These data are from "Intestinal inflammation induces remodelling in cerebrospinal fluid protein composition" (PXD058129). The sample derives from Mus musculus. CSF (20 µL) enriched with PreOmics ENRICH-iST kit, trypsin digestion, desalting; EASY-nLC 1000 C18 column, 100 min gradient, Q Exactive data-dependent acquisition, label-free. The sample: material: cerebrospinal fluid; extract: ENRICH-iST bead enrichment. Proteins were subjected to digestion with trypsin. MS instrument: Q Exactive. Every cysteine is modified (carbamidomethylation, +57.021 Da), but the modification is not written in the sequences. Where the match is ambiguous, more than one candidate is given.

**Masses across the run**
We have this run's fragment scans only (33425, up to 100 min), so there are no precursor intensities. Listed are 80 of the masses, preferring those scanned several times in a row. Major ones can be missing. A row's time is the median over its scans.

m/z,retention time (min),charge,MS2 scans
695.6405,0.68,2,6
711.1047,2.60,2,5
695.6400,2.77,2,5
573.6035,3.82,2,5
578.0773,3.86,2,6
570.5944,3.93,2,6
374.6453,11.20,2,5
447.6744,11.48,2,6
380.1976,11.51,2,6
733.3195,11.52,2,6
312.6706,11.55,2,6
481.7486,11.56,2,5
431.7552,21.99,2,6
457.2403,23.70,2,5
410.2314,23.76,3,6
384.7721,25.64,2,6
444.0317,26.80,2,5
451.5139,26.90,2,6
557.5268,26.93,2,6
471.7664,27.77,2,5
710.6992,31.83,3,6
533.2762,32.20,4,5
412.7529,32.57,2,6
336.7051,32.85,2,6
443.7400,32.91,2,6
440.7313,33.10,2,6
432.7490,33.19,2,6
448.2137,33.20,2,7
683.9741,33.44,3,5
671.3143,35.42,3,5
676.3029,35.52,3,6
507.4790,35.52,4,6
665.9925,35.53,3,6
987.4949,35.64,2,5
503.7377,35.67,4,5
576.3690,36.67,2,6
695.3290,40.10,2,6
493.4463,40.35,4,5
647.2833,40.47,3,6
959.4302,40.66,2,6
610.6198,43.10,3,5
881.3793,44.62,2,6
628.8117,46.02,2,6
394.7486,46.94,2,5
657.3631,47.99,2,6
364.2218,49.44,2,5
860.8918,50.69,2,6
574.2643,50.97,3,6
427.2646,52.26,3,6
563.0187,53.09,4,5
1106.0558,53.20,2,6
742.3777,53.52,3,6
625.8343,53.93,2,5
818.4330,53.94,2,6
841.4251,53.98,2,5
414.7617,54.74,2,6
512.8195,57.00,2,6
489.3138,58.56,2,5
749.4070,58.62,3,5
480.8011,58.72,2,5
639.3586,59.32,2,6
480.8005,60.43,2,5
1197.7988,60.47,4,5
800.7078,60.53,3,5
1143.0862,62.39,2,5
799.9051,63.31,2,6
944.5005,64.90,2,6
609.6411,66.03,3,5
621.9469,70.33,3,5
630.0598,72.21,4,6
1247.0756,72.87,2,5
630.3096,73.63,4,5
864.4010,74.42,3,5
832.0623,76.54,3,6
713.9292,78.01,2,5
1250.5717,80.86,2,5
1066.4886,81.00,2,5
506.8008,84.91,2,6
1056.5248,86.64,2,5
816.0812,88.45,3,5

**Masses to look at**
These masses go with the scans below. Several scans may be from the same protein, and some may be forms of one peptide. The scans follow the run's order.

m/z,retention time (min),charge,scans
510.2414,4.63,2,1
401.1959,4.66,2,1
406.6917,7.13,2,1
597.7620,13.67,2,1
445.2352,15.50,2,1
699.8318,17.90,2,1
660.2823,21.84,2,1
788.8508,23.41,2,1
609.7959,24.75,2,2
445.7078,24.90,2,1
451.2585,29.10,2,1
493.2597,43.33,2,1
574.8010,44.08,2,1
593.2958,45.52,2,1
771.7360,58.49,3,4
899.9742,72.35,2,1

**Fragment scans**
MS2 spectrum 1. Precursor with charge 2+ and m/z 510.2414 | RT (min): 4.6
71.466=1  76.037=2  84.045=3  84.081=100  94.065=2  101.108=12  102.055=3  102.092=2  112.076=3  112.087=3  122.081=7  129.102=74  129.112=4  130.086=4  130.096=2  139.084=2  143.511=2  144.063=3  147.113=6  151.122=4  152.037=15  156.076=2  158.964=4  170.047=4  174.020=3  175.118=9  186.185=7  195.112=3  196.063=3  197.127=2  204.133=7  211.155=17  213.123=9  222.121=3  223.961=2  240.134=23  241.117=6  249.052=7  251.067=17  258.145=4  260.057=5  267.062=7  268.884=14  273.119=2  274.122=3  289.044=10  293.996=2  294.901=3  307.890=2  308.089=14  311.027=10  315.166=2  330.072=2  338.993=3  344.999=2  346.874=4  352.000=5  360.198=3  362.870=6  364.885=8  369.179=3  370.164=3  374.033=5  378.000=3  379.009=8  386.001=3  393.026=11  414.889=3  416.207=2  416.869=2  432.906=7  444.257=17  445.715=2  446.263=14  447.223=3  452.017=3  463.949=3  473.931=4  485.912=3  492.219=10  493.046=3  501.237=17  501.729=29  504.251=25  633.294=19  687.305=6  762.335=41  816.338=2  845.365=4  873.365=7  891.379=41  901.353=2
Assignment: KEEEGSANR (0.99)
Protein: Chromogranin-A (Chga, P26339)
Peaks accounted for: 84.045 [Imm-E-H2O] | 84.081 [Imm-K-NH3] | 101.108 [a1] | 102.055 [Imm-E] | 112.087 [Imm-R-NH3] | 129.112 [Imm-R] | 175.118 [y1] | 240.134 [b2-H2O] | 241.117 [b2-NH3] | 258.145 [b2] | 273.119 [int. SAN] | 360.198 [y3] | 369.179 [b3-H2O] | 370.164 [b3-NH3] | 501.237 [parent-H2O 2+] | 501.729 [parent-NH3 2+] | 504.251 [y5] | 633.294 [y6] | 762.335 [y7] | 845.365 [b8] | 873.365 [y8-H2O] | 891.379 [y8]

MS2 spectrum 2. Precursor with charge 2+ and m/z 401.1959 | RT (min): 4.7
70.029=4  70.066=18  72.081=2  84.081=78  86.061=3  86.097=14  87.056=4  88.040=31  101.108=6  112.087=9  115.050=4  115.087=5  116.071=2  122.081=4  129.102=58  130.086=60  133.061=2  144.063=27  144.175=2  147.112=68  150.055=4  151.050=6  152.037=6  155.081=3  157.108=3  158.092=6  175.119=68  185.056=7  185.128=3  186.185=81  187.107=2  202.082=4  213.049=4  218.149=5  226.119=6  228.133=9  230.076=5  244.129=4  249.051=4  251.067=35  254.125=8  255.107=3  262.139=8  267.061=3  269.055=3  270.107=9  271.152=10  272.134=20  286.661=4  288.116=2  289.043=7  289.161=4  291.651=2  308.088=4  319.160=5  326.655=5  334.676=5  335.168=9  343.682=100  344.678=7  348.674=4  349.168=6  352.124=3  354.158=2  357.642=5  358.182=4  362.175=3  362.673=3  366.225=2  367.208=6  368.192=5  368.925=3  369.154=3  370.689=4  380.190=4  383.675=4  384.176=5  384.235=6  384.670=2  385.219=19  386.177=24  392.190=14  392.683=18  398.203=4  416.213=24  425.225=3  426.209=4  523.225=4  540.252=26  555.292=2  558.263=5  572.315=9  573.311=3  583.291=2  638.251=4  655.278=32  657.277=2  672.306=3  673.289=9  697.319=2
Assignment: DNRPGDK (0.99)
Protein: Neuronal pentraxin-1 (Nptx1, Q62443)
Peaks accounted for: 70.066 [Imm-P] | 84.081 [Imm-K-NH3] | 87.056 [Imm-N] | 88.040 [a1] | 101.108 [Imm-K] | 112.087 [Imm-R-NH3] | 129.102 [y1-H2O] | 130.086 [y1-NH3] | 147.112 [y1] | 155.081 [int. PG] | 202.082 [a2] | 213.049 [b2-NH3] | 230.076 [b2] | 244.129 [y2-H2O] | 262.139 [y2] | 270.107 [int. PGD] | 271.152 [int. NR] | 286.661 [y5 2+] | 319.160 [y3] | 334.676 [y6-H2O 2+] | 335.168 [y6-NH3 2+] | 343.682 [y6 2+] | 358.182 [a3] | 369.154 [b3-NH3] | 386.177 [b3] | 392.190 [parent-H2O 2+] | 392.683 [parent-NH3 2+] | 398.203 [y4-H2O] | 416.213 [y4] | 425.225 [int. NRPG] | 426.209 [int. RPGD] | 523.225 [b5-NH3] | 540.252 [b5] | 555.292 [y5-NH3] | 572.315 [y5] | 638.251 [b6-NH3] | 655.278 [b6]

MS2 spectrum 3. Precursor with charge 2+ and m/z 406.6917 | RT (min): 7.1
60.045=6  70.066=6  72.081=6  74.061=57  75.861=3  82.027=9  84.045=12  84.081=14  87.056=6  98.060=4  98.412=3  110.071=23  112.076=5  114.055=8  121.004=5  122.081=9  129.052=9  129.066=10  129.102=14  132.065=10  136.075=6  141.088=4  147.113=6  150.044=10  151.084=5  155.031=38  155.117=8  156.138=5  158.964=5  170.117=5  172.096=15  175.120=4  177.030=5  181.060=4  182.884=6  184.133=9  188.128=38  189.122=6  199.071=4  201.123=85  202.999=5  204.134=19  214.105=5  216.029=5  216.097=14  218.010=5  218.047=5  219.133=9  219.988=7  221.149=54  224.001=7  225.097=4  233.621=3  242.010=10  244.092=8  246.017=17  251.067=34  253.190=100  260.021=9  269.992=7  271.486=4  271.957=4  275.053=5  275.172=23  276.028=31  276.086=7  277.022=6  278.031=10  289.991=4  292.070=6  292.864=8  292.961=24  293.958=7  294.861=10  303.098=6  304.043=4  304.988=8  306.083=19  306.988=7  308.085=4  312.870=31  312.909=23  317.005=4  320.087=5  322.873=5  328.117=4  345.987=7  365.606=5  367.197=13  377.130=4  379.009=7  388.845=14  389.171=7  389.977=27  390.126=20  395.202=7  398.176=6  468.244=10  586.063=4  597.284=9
Assignment: SQETYGK (0.75)
Protein: tRNA (guanine(10)-N(2))-methyltransferase TRMT11 (Trmt11, Q9CWH5), if the peptide is right
Peaks accounted for: 60.045 [a1] | 74.061 [Imm-T] | 84.045 [Imm-E-H2O] | 84.081 [Imm-K-NH3] | 129.102 [y1-H2O] | 136.075 [Imm-Y] | 147.113 [y1] | 199.071 [b2-NH3] | 204.134 [y2] | 216.097 [b2] | 328.117 [b3-NH3] | 367.197 [y3] | 398.176 [parent-NH3 2+] | 468.244 [y4] | 597.284 [y5]

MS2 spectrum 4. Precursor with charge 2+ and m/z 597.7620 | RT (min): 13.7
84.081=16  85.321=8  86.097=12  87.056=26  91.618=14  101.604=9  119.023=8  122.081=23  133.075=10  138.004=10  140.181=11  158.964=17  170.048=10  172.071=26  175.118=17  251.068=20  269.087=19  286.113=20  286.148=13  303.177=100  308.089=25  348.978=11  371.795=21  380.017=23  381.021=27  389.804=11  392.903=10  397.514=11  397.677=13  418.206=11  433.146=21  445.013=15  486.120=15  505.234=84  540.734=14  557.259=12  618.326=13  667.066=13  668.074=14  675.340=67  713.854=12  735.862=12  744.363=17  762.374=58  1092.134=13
Assignment: NGNM[+15.9949]SGISDQR (0.99)
Protein: Heparin cofactor 2 (Serpind1, P49182)
Peaks accounted for: 86.097 [Imm-L/I] | 87.056 [a1] | 172.071 [b2] | 175.118 [y1] | 269.087 [b3-NH3] | 286.113 [b3] | 286.148 [y2-NH3] | 303.177 [y2] | 418.206 [y3] | 433.146 [b4] | 505.234 [y4] | 540.734 [y10 2+] | 618.326 [y5] | 675.340 [y6] | 744.363 [y7-H2O] | 762.374 [y7]

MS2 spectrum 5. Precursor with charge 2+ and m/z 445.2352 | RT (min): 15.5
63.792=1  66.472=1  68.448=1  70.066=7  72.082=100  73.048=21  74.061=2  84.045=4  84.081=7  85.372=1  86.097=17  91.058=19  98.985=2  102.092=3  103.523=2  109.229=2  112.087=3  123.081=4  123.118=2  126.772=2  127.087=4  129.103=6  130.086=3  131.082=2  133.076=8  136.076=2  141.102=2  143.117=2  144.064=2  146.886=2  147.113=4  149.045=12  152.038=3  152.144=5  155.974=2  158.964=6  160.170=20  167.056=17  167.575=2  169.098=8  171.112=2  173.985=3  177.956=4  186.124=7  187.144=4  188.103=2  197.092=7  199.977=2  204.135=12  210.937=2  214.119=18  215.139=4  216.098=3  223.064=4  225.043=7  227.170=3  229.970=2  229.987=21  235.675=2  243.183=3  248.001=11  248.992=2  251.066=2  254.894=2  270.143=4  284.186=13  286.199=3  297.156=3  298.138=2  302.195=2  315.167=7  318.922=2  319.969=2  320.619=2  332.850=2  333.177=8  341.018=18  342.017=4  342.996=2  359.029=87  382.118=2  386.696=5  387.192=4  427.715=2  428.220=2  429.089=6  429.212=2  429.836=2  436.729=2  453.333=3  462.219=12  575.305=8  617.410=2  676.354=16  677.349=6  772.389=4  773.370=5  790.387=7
Assignment: VNTLEEGK (0.99)
Protein: Neuronal pentraxin-1 (Nptx1, Q62443)
Peaks accounted for: 72.082 [Imm-V] | 74.061 [Imm-T] | 84.045 [Imm-E-H2O] | 84.081 [Imm-K-NH3] | 86.097 [Imm-L/I] | 129.103 [y1-H2O] | 130.086 [y1-NH3] | 147.113 [y1] | 186.124 [a2] | 197.092 [b2-NH3] | 204.135 [y2] | 214.119 [b2] | 297.156 [b3-H2O] | 298.138 [b3-NH3] | 315.167 [b3] | 333.177 [y3] | 386.696 [y7-H2O 2+] | 387.192 [y7-NH3 2+] | 462.219 [y4] | 575.305 [y5] | 676.354 [y6] | 772.389 [y7-H2O] | 773.370 [y7-NH3] | 790.387 [y7]

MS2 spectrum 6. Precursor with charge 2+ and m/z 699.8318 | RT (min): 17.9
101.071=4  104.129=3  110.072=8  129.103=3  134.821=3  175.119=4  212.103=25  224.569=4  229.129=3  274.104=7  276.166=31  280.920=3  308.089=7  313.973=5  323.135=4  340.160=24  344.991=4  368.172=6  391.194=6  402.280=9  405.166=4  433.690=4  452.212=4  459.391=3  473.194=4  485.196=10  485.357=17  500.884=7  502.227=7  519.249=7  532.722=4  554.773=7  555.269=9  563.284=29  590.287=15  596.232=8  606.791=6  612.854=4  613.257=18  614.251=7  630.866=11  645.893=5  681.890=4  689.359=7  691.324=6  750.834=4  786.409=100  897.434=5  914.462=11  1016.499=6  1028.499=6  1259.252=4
Assignment: TGDPNQPVAQDTR (0.99)
Protein: Neuroligin 4-like (Nlgn4l, B0F2B4)
Peaks accounted for: 101.071 [Imm-Q] | 175.119 [y1] | 212.103 [int. PN] | 274.104 [b3] | 276.166 [y2] | 340.160 [int. PNQ] | 391.194 [y3] | 485.196 [b5] | 502.227 [y4-NH3] | 519.249 [y4] | 554.773 [y10-NH3 2+] | 563.284 [y10 2+] | 590.287 [y5] | 596.232 [b6-NH3] | 613.257 [b6] | 689.359 [y6] | 691.324 [parent-NH3 2+] | 786.409 [y7] | 897.434 [y8-NH3] | 914.462 [y8] | 1028.499 [y9]

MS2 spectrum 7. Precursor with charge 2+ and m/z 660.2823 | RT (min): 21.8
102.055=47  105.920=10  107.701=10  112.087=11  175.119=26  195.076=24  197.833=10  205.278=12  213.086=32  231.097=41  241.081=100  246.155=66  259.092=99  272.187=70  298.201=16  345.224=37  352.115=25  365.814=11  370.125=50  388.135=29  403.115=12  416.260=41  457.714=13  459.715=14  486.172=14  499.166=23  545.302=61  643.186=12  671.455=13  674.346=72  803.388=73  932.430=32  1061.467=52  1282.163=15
Assignment: EEEEEEEAVAR (0.99)
Protein: Chromogranin-A (Chga, P26339)
Peaks accounted for: 102.055 [a1] | 112.087 [Imm-R-NH3] | 175.119 [y1] | 231.097 [a2] | 241.081 [b2-H2O] | 246.155 [y2] | 259.092 [b2] | 345.224 [y3] | 370.125 [b3-H2O] | 388.135 [b3] | 416.260 [y4] | 457.714 [y8-H2O 2+] | 499.166 [b4-H2O] | 545.302 [y5] | 674.346 [y6] | 803.388 [y7] | 932.430 [y8] | 1061.467 [y9]

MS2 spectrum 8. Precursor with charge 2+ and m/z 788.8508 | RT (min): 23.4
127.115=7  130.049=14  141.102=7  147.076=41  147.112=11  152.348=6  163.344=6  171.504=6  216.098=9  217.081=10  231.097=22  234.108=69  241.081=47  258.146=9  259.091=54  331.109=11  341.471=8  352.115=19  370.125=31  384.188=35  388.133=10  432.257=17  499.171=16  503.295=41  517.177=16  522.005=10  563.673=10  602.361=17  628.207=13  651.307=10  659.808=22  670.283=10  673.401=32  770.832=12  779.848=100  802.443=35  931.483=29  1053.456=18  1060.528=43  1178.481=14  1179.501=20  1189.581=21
Against scan 7, the neutral mass is about 257.14 Da heavier. The peaks in common include that scan's b2 and b3. Shifted by that mass: that scan's y1 to 432.257 (y3 here), y2 to 503.295 (y4 here), y3 to 602.361 (y5 here), y4 to 673.401 (y6 here), y5 to 802.443 (y7 here).
Assignment: EEEEEEEAVAREK (0.99)
Protein: Chromogranin-A (Chga, P26339)
Peaks accounted for: 147.112 [y1] | 231.097 [a2] | 241.081 [b2-H2O] | 258.146 [y2-H2O] | 259.091 [b2] | 370.125 [b3-H2O] | 388.133 [b3] | 432.257 [y3] | 499.171 [b4-H2O] | 503.295 [y4] | 517.177 [b4] | 602.361 [y5] | 628.207 [b5-H2O] | 659.808 [y11 2+] | 673.401 [y6] | 779.848 [parent-H2O 2+] | 802.443 [y7] | 931.483 [y8] | 1060.528 [y9] | 1189.581 [y10]

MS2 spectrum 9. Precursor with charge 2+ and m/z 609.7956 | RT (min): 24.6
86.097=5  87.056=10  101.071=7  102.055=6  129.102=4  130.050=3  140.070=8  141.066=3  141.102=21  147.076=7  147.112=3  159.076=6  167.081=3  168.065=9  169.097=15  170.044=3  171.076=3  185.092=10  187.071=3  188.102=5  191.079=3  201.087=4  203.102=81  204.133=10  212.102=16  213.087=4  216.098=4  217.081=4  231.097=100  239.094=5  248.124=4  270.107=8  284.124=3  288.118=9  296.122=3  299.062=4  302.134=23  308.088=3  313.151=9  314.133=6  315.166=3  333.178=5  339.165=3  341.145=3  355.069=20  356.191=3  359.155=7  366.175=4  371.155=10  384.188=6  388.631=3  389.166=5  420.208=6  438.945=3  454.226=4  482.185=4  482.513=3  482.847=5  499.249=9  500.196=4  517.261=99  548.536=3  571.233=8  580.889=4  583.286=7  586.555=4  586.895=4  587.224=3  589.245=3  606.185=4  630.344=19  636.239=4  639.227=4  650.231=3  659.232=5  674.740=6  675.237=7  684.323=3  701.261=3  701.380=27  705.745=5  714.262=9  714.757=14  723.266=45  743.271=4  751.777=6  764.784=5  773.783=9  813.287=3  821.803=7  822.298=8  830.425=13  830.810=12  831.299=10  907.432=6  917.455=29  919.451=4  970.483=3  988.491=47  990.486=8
Assignment: TEASEALPSEGK (0.99)
Protein: Chromogranin-A (Chga, P26339)
Peaks accounted for: 86.097 [Imm-L/I] | 102.055 [Imm-E] | 129.102 [y1-H2O] | 141.066 [int. AS-H2O] | 147.112 [y1] | 159.076 [int. AS] | 167.081 [int. PS-H2O] | 185.092 [int. PS] | 187.071 [int. EG] | 201.087 [int. EA] | 203.102 [a2] | 204.133 [y2] | 213.087 [b2-H2O] | 217.081 [int. SE] | 231.097 [b2] | 270.107 [int. EAS-H2O] | 284.124 [b3-H2O] | 288.118 [int. EAS] | 296.122 [int. PSE-H2O] | 302.134 [b3] | 314.133 [int. PSE] | 315.166 [y3-H2O] | 333.178 [y3] | 359.155 [int. ASEA] | 371.155 [b4-H2O] | 389.166 [b4] | 420.208 [y4] | 499.249 [y5-H2O] | 500.196 [b5-H2O] | 517.261 [y5] | 571.233 [b6-H2O] | 589.245 [b6] | 630.344 [y6] | 684.323 [b7-H2O] | 701.380 [y7] | 830.425 [y8] | 917.455 [y9] | 970.483 [y10-H2O] | 988.491 [y10]

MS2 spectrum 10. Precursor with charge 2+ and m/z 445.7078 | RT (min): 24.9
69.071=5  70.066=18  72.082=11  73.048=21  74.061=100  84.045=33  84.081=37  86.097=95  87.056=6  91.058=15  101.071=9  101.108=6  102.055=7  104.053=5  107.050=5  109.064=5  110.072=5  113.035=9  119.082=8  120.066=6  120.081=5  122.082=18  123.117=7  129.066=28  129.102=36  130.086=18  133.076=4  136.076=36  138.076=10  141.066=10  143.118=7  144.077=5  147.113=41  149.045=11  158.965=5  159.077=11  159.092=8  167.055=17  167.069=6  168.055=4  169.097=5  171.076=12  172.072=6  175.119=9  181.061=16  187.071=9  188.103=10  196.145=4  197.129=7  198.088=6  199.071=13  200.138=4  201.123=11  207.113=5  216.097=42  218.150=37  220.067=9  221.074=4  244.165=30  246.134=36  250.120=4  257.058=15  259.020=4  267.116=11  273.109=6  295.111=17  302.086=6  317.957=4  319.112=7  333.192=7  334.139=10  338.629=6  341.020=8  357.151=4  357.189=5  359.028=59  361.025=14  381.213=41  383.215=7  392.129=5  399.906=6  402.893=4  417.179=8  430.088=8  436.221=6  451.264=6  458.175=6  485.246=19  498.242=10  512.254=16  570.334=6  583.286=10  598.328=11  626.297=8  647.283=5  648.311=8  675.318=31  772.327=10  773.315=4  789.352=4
Assignment: TNYMYAK (0.99)
Protein: Neuronal pentraxin-1 (Nptx1, Q62443)
Peaks accounted for: 74.061 [a1] | 84.081 [Imm-K-NH3] | 87.056 [Imm-N] | 101.108 [Imm-K] | 104.053 [Imm-M] | 129.102 [y1-H2O] | 130.086 [y1-NH3] | 136.076 [Imm-Y] | 147.113 [y1] | 188.103 [a2] | 198.088 [b2-H2O] | 199.071 [b2-NH3] | 200.138 [y2-H2O] | 201.123 [y2-NH3] | 216.097 [b2] | 218.150 [y2] | 381.213 [y3] | 458.175 [int. YMY] | 512.254 [y4] | 675.318 [y5] | 772.327 [y6-NH3] | 789.352 [y6]

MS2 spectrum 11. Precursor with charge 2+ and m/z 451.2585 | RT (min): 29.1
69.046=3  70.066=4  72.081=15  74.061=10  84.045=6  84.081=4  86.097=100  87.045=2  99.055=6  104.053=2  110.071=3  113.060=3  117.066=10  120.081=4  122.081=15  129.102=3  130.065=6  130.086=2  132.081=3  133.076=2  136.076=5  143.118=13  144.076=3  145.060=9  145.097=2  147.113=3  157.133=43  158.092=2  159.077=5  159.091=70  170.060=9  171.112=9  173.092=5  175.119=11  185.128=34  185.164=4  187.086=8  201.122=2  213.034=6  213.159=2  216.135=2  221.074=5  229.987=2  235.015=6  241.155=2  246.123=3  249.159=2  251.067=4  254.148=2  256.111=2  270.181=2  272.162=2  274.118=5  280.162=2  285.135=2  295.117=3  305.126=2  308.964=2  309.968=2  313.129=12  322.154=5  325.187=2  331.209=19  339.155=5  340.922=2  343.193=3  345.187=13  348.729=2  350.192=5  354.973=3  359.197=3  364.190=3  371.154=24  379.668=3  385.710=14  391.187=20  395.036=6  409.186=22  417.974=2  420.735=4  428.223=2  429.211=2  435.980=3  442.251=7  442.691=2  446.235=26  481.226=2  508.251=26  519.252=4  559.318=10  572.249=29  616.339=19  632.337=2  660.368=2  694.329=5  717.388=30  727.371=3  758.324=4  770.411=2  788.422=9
Assignment: LATGLDGVR (0.99)
Protein: Opioid binding protein/cell adhesion molecule-like (Opcml, G5E8G3)
Peaks accounted for: 72.081 [Imm-V] | 74.061 [Imm-T] | 86.097 [Imm-L/I] | 143.118 [int. GL-CO] | 145.097 [int. AT-CO] | 157.133 [a2] | 158.092 [y1-NH3] | 159.077 [int. TG] | 171.112 [int. GL] | 173.092 [int. AT] | 175.119 [y1] | 185.128 [b2] | 254.148 [int. TGL-H2O] | 272.162 [int. TGL] | 280.162 [y5 2+] | 325.187 [b4-H2O] | 331.209 [y3] | 343.193 [b4] | 350.192 [y7-H2O 2+] | 359.197 [y7 2+] | 385.710 [y8-H2O 2+] | 428.223 [y4-H2O] | 429.211 [y4-NH3] | 442.251 [parent-H2O 2+] | 446.235 [y4] | 559.318 [y5] | 616.339 [y6] | 717.388 [y7] | 770.411 [y8-H2O] | 788.422 [y8]

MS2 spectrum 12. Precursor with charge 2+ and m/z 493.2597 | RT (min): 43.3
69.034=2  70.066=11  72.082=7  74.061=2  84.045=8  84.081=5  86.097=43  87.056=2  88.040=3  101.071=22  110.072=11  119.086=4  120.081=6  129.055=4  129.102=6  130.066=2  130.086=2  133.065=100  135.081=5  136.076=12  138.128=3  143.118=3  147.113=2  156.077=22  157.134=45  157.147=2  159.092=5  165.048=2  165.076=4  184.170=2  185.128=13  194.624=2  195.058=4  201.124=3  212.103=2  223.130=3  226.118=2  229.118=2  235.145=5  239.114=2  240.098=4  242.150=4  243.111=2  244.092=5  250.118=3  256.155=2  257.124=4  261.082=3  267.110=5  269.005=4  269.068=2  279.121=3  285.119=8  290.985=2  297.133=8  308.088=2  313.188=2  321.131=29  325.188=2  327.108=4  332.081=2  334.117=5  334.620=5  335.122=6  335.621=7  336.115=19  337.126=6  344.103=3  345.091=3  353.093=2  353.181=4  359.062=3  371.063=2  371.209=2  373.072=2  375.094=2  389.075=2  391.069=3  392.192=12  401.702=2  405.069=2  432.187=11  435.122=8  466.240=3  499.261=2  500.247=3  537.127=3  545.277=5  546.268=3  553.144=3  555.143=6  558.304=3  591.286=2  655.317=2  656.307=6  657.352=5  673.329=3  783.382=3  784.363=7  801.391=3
Assignment: ALQQIFEH (0.99)
Protein: Complement C2 (Gm20547, B8JJN0)
Peaks accounted for: 84.045 [Imm-E-H2O] | 86.097 [Imm-L/I] | 101.071 [Imm-Q] | 110.072 [Imm-H] | 120.081 [Imm-F] | 156.077 [y1] | 157.134 [a2] | 185.128 [b2] | 267.110 [y2-H2O] | 285.119 [y2] | 313.188 [b3] | 392.192 [y6-H2O 2+] | 432.187 [y3] | 545.277 [y4] | 655.317 [y5-H2O] | 656.307 [y5-NH3] | 673.329 [y5] | 783.382 [y6-H2O] | 784.363 [y6-NH3] | 801.391 [y6]

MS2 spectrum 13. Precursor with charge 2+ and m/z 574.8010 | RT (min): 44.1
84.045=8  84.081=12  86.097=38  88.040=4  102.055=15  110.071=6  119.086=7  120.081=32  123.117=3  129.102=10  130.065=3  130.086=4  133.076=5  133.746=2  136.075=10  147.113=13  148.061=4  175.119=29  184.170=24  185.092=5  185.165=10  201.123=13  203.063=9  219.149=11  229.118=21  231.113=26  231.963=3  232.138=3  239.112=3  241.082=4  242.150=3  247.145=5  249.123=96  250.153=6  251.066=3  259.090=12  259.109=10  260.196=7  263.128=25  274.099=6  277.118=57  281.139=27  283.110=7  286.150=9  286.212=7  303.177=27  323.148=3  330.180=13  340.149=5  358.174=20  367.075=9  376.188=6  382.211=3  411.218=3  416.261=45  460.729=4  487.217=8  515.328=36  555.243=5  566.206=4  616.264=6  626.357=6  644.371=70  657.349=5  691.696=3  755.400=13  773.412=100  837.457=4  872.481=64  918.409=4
Assignment: EFVEEVIQR (0.99)
Protein: von Willebrand factor (Vwf, Q8CIZ8)
Peaks accounted for: 84.045 [Imm-E-H2O] | 86.097 [Imm-L/I] | 102.055 [a1] | 120.081 [Imm-F] | 175.119 [y1] | 201.123 [int. VE-CO] | 219.149 [int. FV-CO] | 229.118 [int. VE] | 241.082 [int. EE-H2O] | 242.150 [int. IQ] | 247.145 [int. FV] | 249.123 [a2] | 259.090 [int. EE] | 259.109 [b2-H2O] | 277.118 [b2] | 286.150 [y2-NH3] | 303.177 [y2] | 358.174 [b3-H2O] | 376.188 [b3] | 416.261 [y3] | 487.217 [b4-H2O] | 515.328 [y4] | 616.264 [b5-H2O] | 626.357 [y5-H2O] | 644.371 [y5] | 755.400 [y6-H2O] | 773.412 [y6] | 872.481 [y7]

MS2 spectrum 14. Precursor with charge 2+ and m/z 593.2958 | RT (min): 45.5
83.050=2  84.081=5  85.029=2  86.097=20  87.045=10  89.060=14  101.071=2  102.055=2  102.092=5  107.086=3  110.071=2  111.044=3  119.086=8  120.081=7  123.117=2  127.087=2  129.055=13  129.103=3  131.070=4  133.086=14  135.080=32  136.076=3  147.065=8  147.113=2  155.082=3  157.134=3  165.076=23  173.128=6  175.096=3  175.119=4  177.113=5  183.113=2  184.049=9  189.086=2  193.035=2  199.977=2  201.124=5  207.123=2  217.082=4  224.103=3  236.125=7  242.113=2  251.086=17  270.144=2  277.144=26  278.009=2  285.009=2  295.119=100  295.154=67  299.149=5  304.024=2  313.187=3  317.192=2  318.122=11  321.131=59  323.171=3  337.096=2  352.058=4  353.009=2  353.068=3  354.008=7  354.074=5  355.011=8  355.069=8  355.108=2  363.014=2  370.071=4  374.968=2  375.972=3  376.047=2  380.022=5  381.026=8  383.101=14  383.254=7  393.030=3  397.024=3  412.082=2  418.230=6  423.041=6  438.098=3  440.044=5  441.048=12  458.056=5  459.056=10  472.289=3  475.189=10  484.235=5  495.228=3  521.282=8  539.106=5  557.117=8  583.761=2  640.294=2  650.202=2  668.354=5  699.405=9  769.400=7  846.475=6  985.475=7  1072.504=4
Assignment: LSSETFGFAAR (0.90)
Protein: von Willebrand factor (Vwf, Q8CIZ8)
Peaks accounted for: 86.097 [Imm-L/I] | 102.055 [Imm-E] | 120.081 [Imm-F] | 173.128 [a2] | 175.119 [y1] | 183.113 [b2-H2O] | 201.124 [b2] | 270.144 [b3-H2O] | 317.192 [y3] | 484.235 [y9-H2O 2+] | 521.282 [y5] | 668.354 [y6] | 769.400 [y7] | 985.475 [y9] | 1072.504 [y10]

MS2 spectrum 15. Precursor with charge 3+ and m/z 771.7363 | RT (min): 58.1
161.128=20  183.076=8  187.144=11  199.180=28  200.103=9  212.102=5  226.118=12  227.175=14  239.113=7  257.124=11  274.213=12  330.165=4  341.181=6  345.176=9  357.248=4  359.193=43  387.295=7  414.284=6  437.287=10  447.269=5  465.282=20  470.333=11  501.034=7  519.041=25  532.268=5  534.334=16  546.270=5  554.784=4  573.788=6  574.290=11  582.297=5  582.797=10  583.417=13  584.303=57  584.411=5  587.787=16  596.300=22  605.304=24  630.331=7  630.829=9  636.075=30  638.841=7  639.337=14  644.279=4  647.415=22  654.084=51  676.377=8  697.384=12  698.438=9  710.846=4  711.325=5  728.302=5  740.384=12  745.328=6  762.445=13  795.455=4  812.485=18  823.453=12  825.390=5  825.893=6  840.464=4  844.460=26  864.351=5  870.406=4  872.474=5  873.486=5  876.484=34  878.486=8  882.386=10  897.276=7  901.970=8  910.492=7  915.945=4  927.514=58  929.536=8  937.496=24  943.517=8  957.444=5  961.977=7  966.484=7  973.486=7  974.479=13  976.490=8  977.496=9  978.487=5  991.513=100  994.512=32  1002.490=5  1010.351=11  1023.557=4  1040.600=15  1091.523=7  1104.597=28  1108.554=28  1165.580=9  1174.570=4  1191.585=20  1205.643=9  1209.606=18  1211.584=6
Assignment: unidentified

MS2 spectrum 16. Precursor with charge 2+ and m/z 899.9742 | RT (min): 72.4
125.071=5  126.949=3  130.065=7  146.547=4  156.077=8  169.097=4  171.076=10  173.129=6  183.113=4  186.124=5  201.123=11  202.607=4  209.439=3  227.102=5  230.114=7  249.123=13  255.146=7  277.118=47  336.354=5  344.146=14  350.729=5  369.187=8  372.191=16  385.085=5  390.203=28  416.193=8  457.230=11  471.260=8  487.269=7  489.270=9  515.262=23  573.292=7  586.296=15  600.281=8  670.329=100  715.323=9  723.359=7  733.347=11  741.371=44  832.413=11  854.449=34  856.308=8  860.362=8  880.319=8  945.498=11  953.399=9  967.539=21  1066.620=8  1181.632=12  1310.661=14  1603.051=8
Assignment: EFLVEDVIIAPGFNVH (0.99)
Protein: Complement C2 (Gm20547, B8JJN0)
Peaks accounted for: 156.077 [y1] | 169.097 [int. AP] | 249.123 [a2] | 255.146 [y2] | 277.118 [b2] | 344.146 [int. VED] | 369.187 [y3] | 372.191 [b3-H2O] | 390.203 [b3] | 416.193 [int. PGFN] | 457.230 [int. LVED] | 471.260 [b4-H2O] | 489.270 [b4] | 515.262 [int. PGFNV] | 670.329 [y6] | 715.323 [b6-H2O] | 733.347 [b6] | 741.371 [y7] | 832.413 [b7] | 854.449 [y8] | 945.498 [b8] | 967.539 [y9] | 1066.620 [y10] | 1181.632 [y11] | 1310.661 [y12]

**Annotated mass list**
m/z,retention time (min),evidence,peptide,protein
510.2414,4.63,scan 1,KEEEGSANR,Chga
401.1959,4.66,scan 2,DNRPGDK,Nptx1
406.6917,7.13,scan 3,SQETYGK (uncertain),"Trmt11, if the peptide is right"
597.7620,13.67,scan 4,NGNM[+15.9949]SGISDQR,Serpind1
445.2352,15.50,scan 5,VNTLEEGK,Nptx1
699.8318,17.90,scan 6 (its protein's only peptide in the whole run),TGDPNQPVAQDTR,Nlgn4l (rests on one peptide)
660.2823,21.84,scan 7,EEEEEEEAVAR,Chga
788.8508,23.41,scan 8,EEEEEEEAVAREK,Chga
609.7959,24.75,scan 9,TEASEALPSEGK,Chga
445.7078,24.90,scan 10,TNYMYAK,Nptx1
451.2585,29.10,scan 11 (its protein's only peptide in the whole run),LATGLDGVR,Opcml (rests on one peptide)
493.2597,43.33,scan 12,ALQQIFEH,Complement C2 (B8JJN0)
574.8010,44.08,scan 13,EFVEEVIQR,Vwf
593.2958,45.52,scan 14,LSSETFGFAAR,Vwf
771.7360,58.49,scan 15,unknown,-
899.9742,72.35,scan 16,EFLVEDVIIAPGFNVH,Complement C2 (B8JJN0)

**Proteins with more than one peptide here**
- Scans 1, 7, 8 and 9: 4 peptides of Chromogranin-A (Chga, P26339). These scans cover residues 239-251, 291-302 and 425-433 of its 463 residues.
- Scans 2, 5 and 10: 3 peptides of Neuronal pentraxin-1 (Nptx1, Q62443). These scans cover residues 181-188, 221-227 and 236-242 of its 432 residues.
- Scans 12 and 16: 2 peptides of Complement C2 (Gm20547, B8JJN0). These scans cover residues 298-305 and 388-403 of its 1276 residues.
- Scans 13 and 14: 2 peptides of von Willebrand factor (Vwf, Q8CIZ8). These scans cover residues 129-139 and 1519-1527 of its 2813 residues.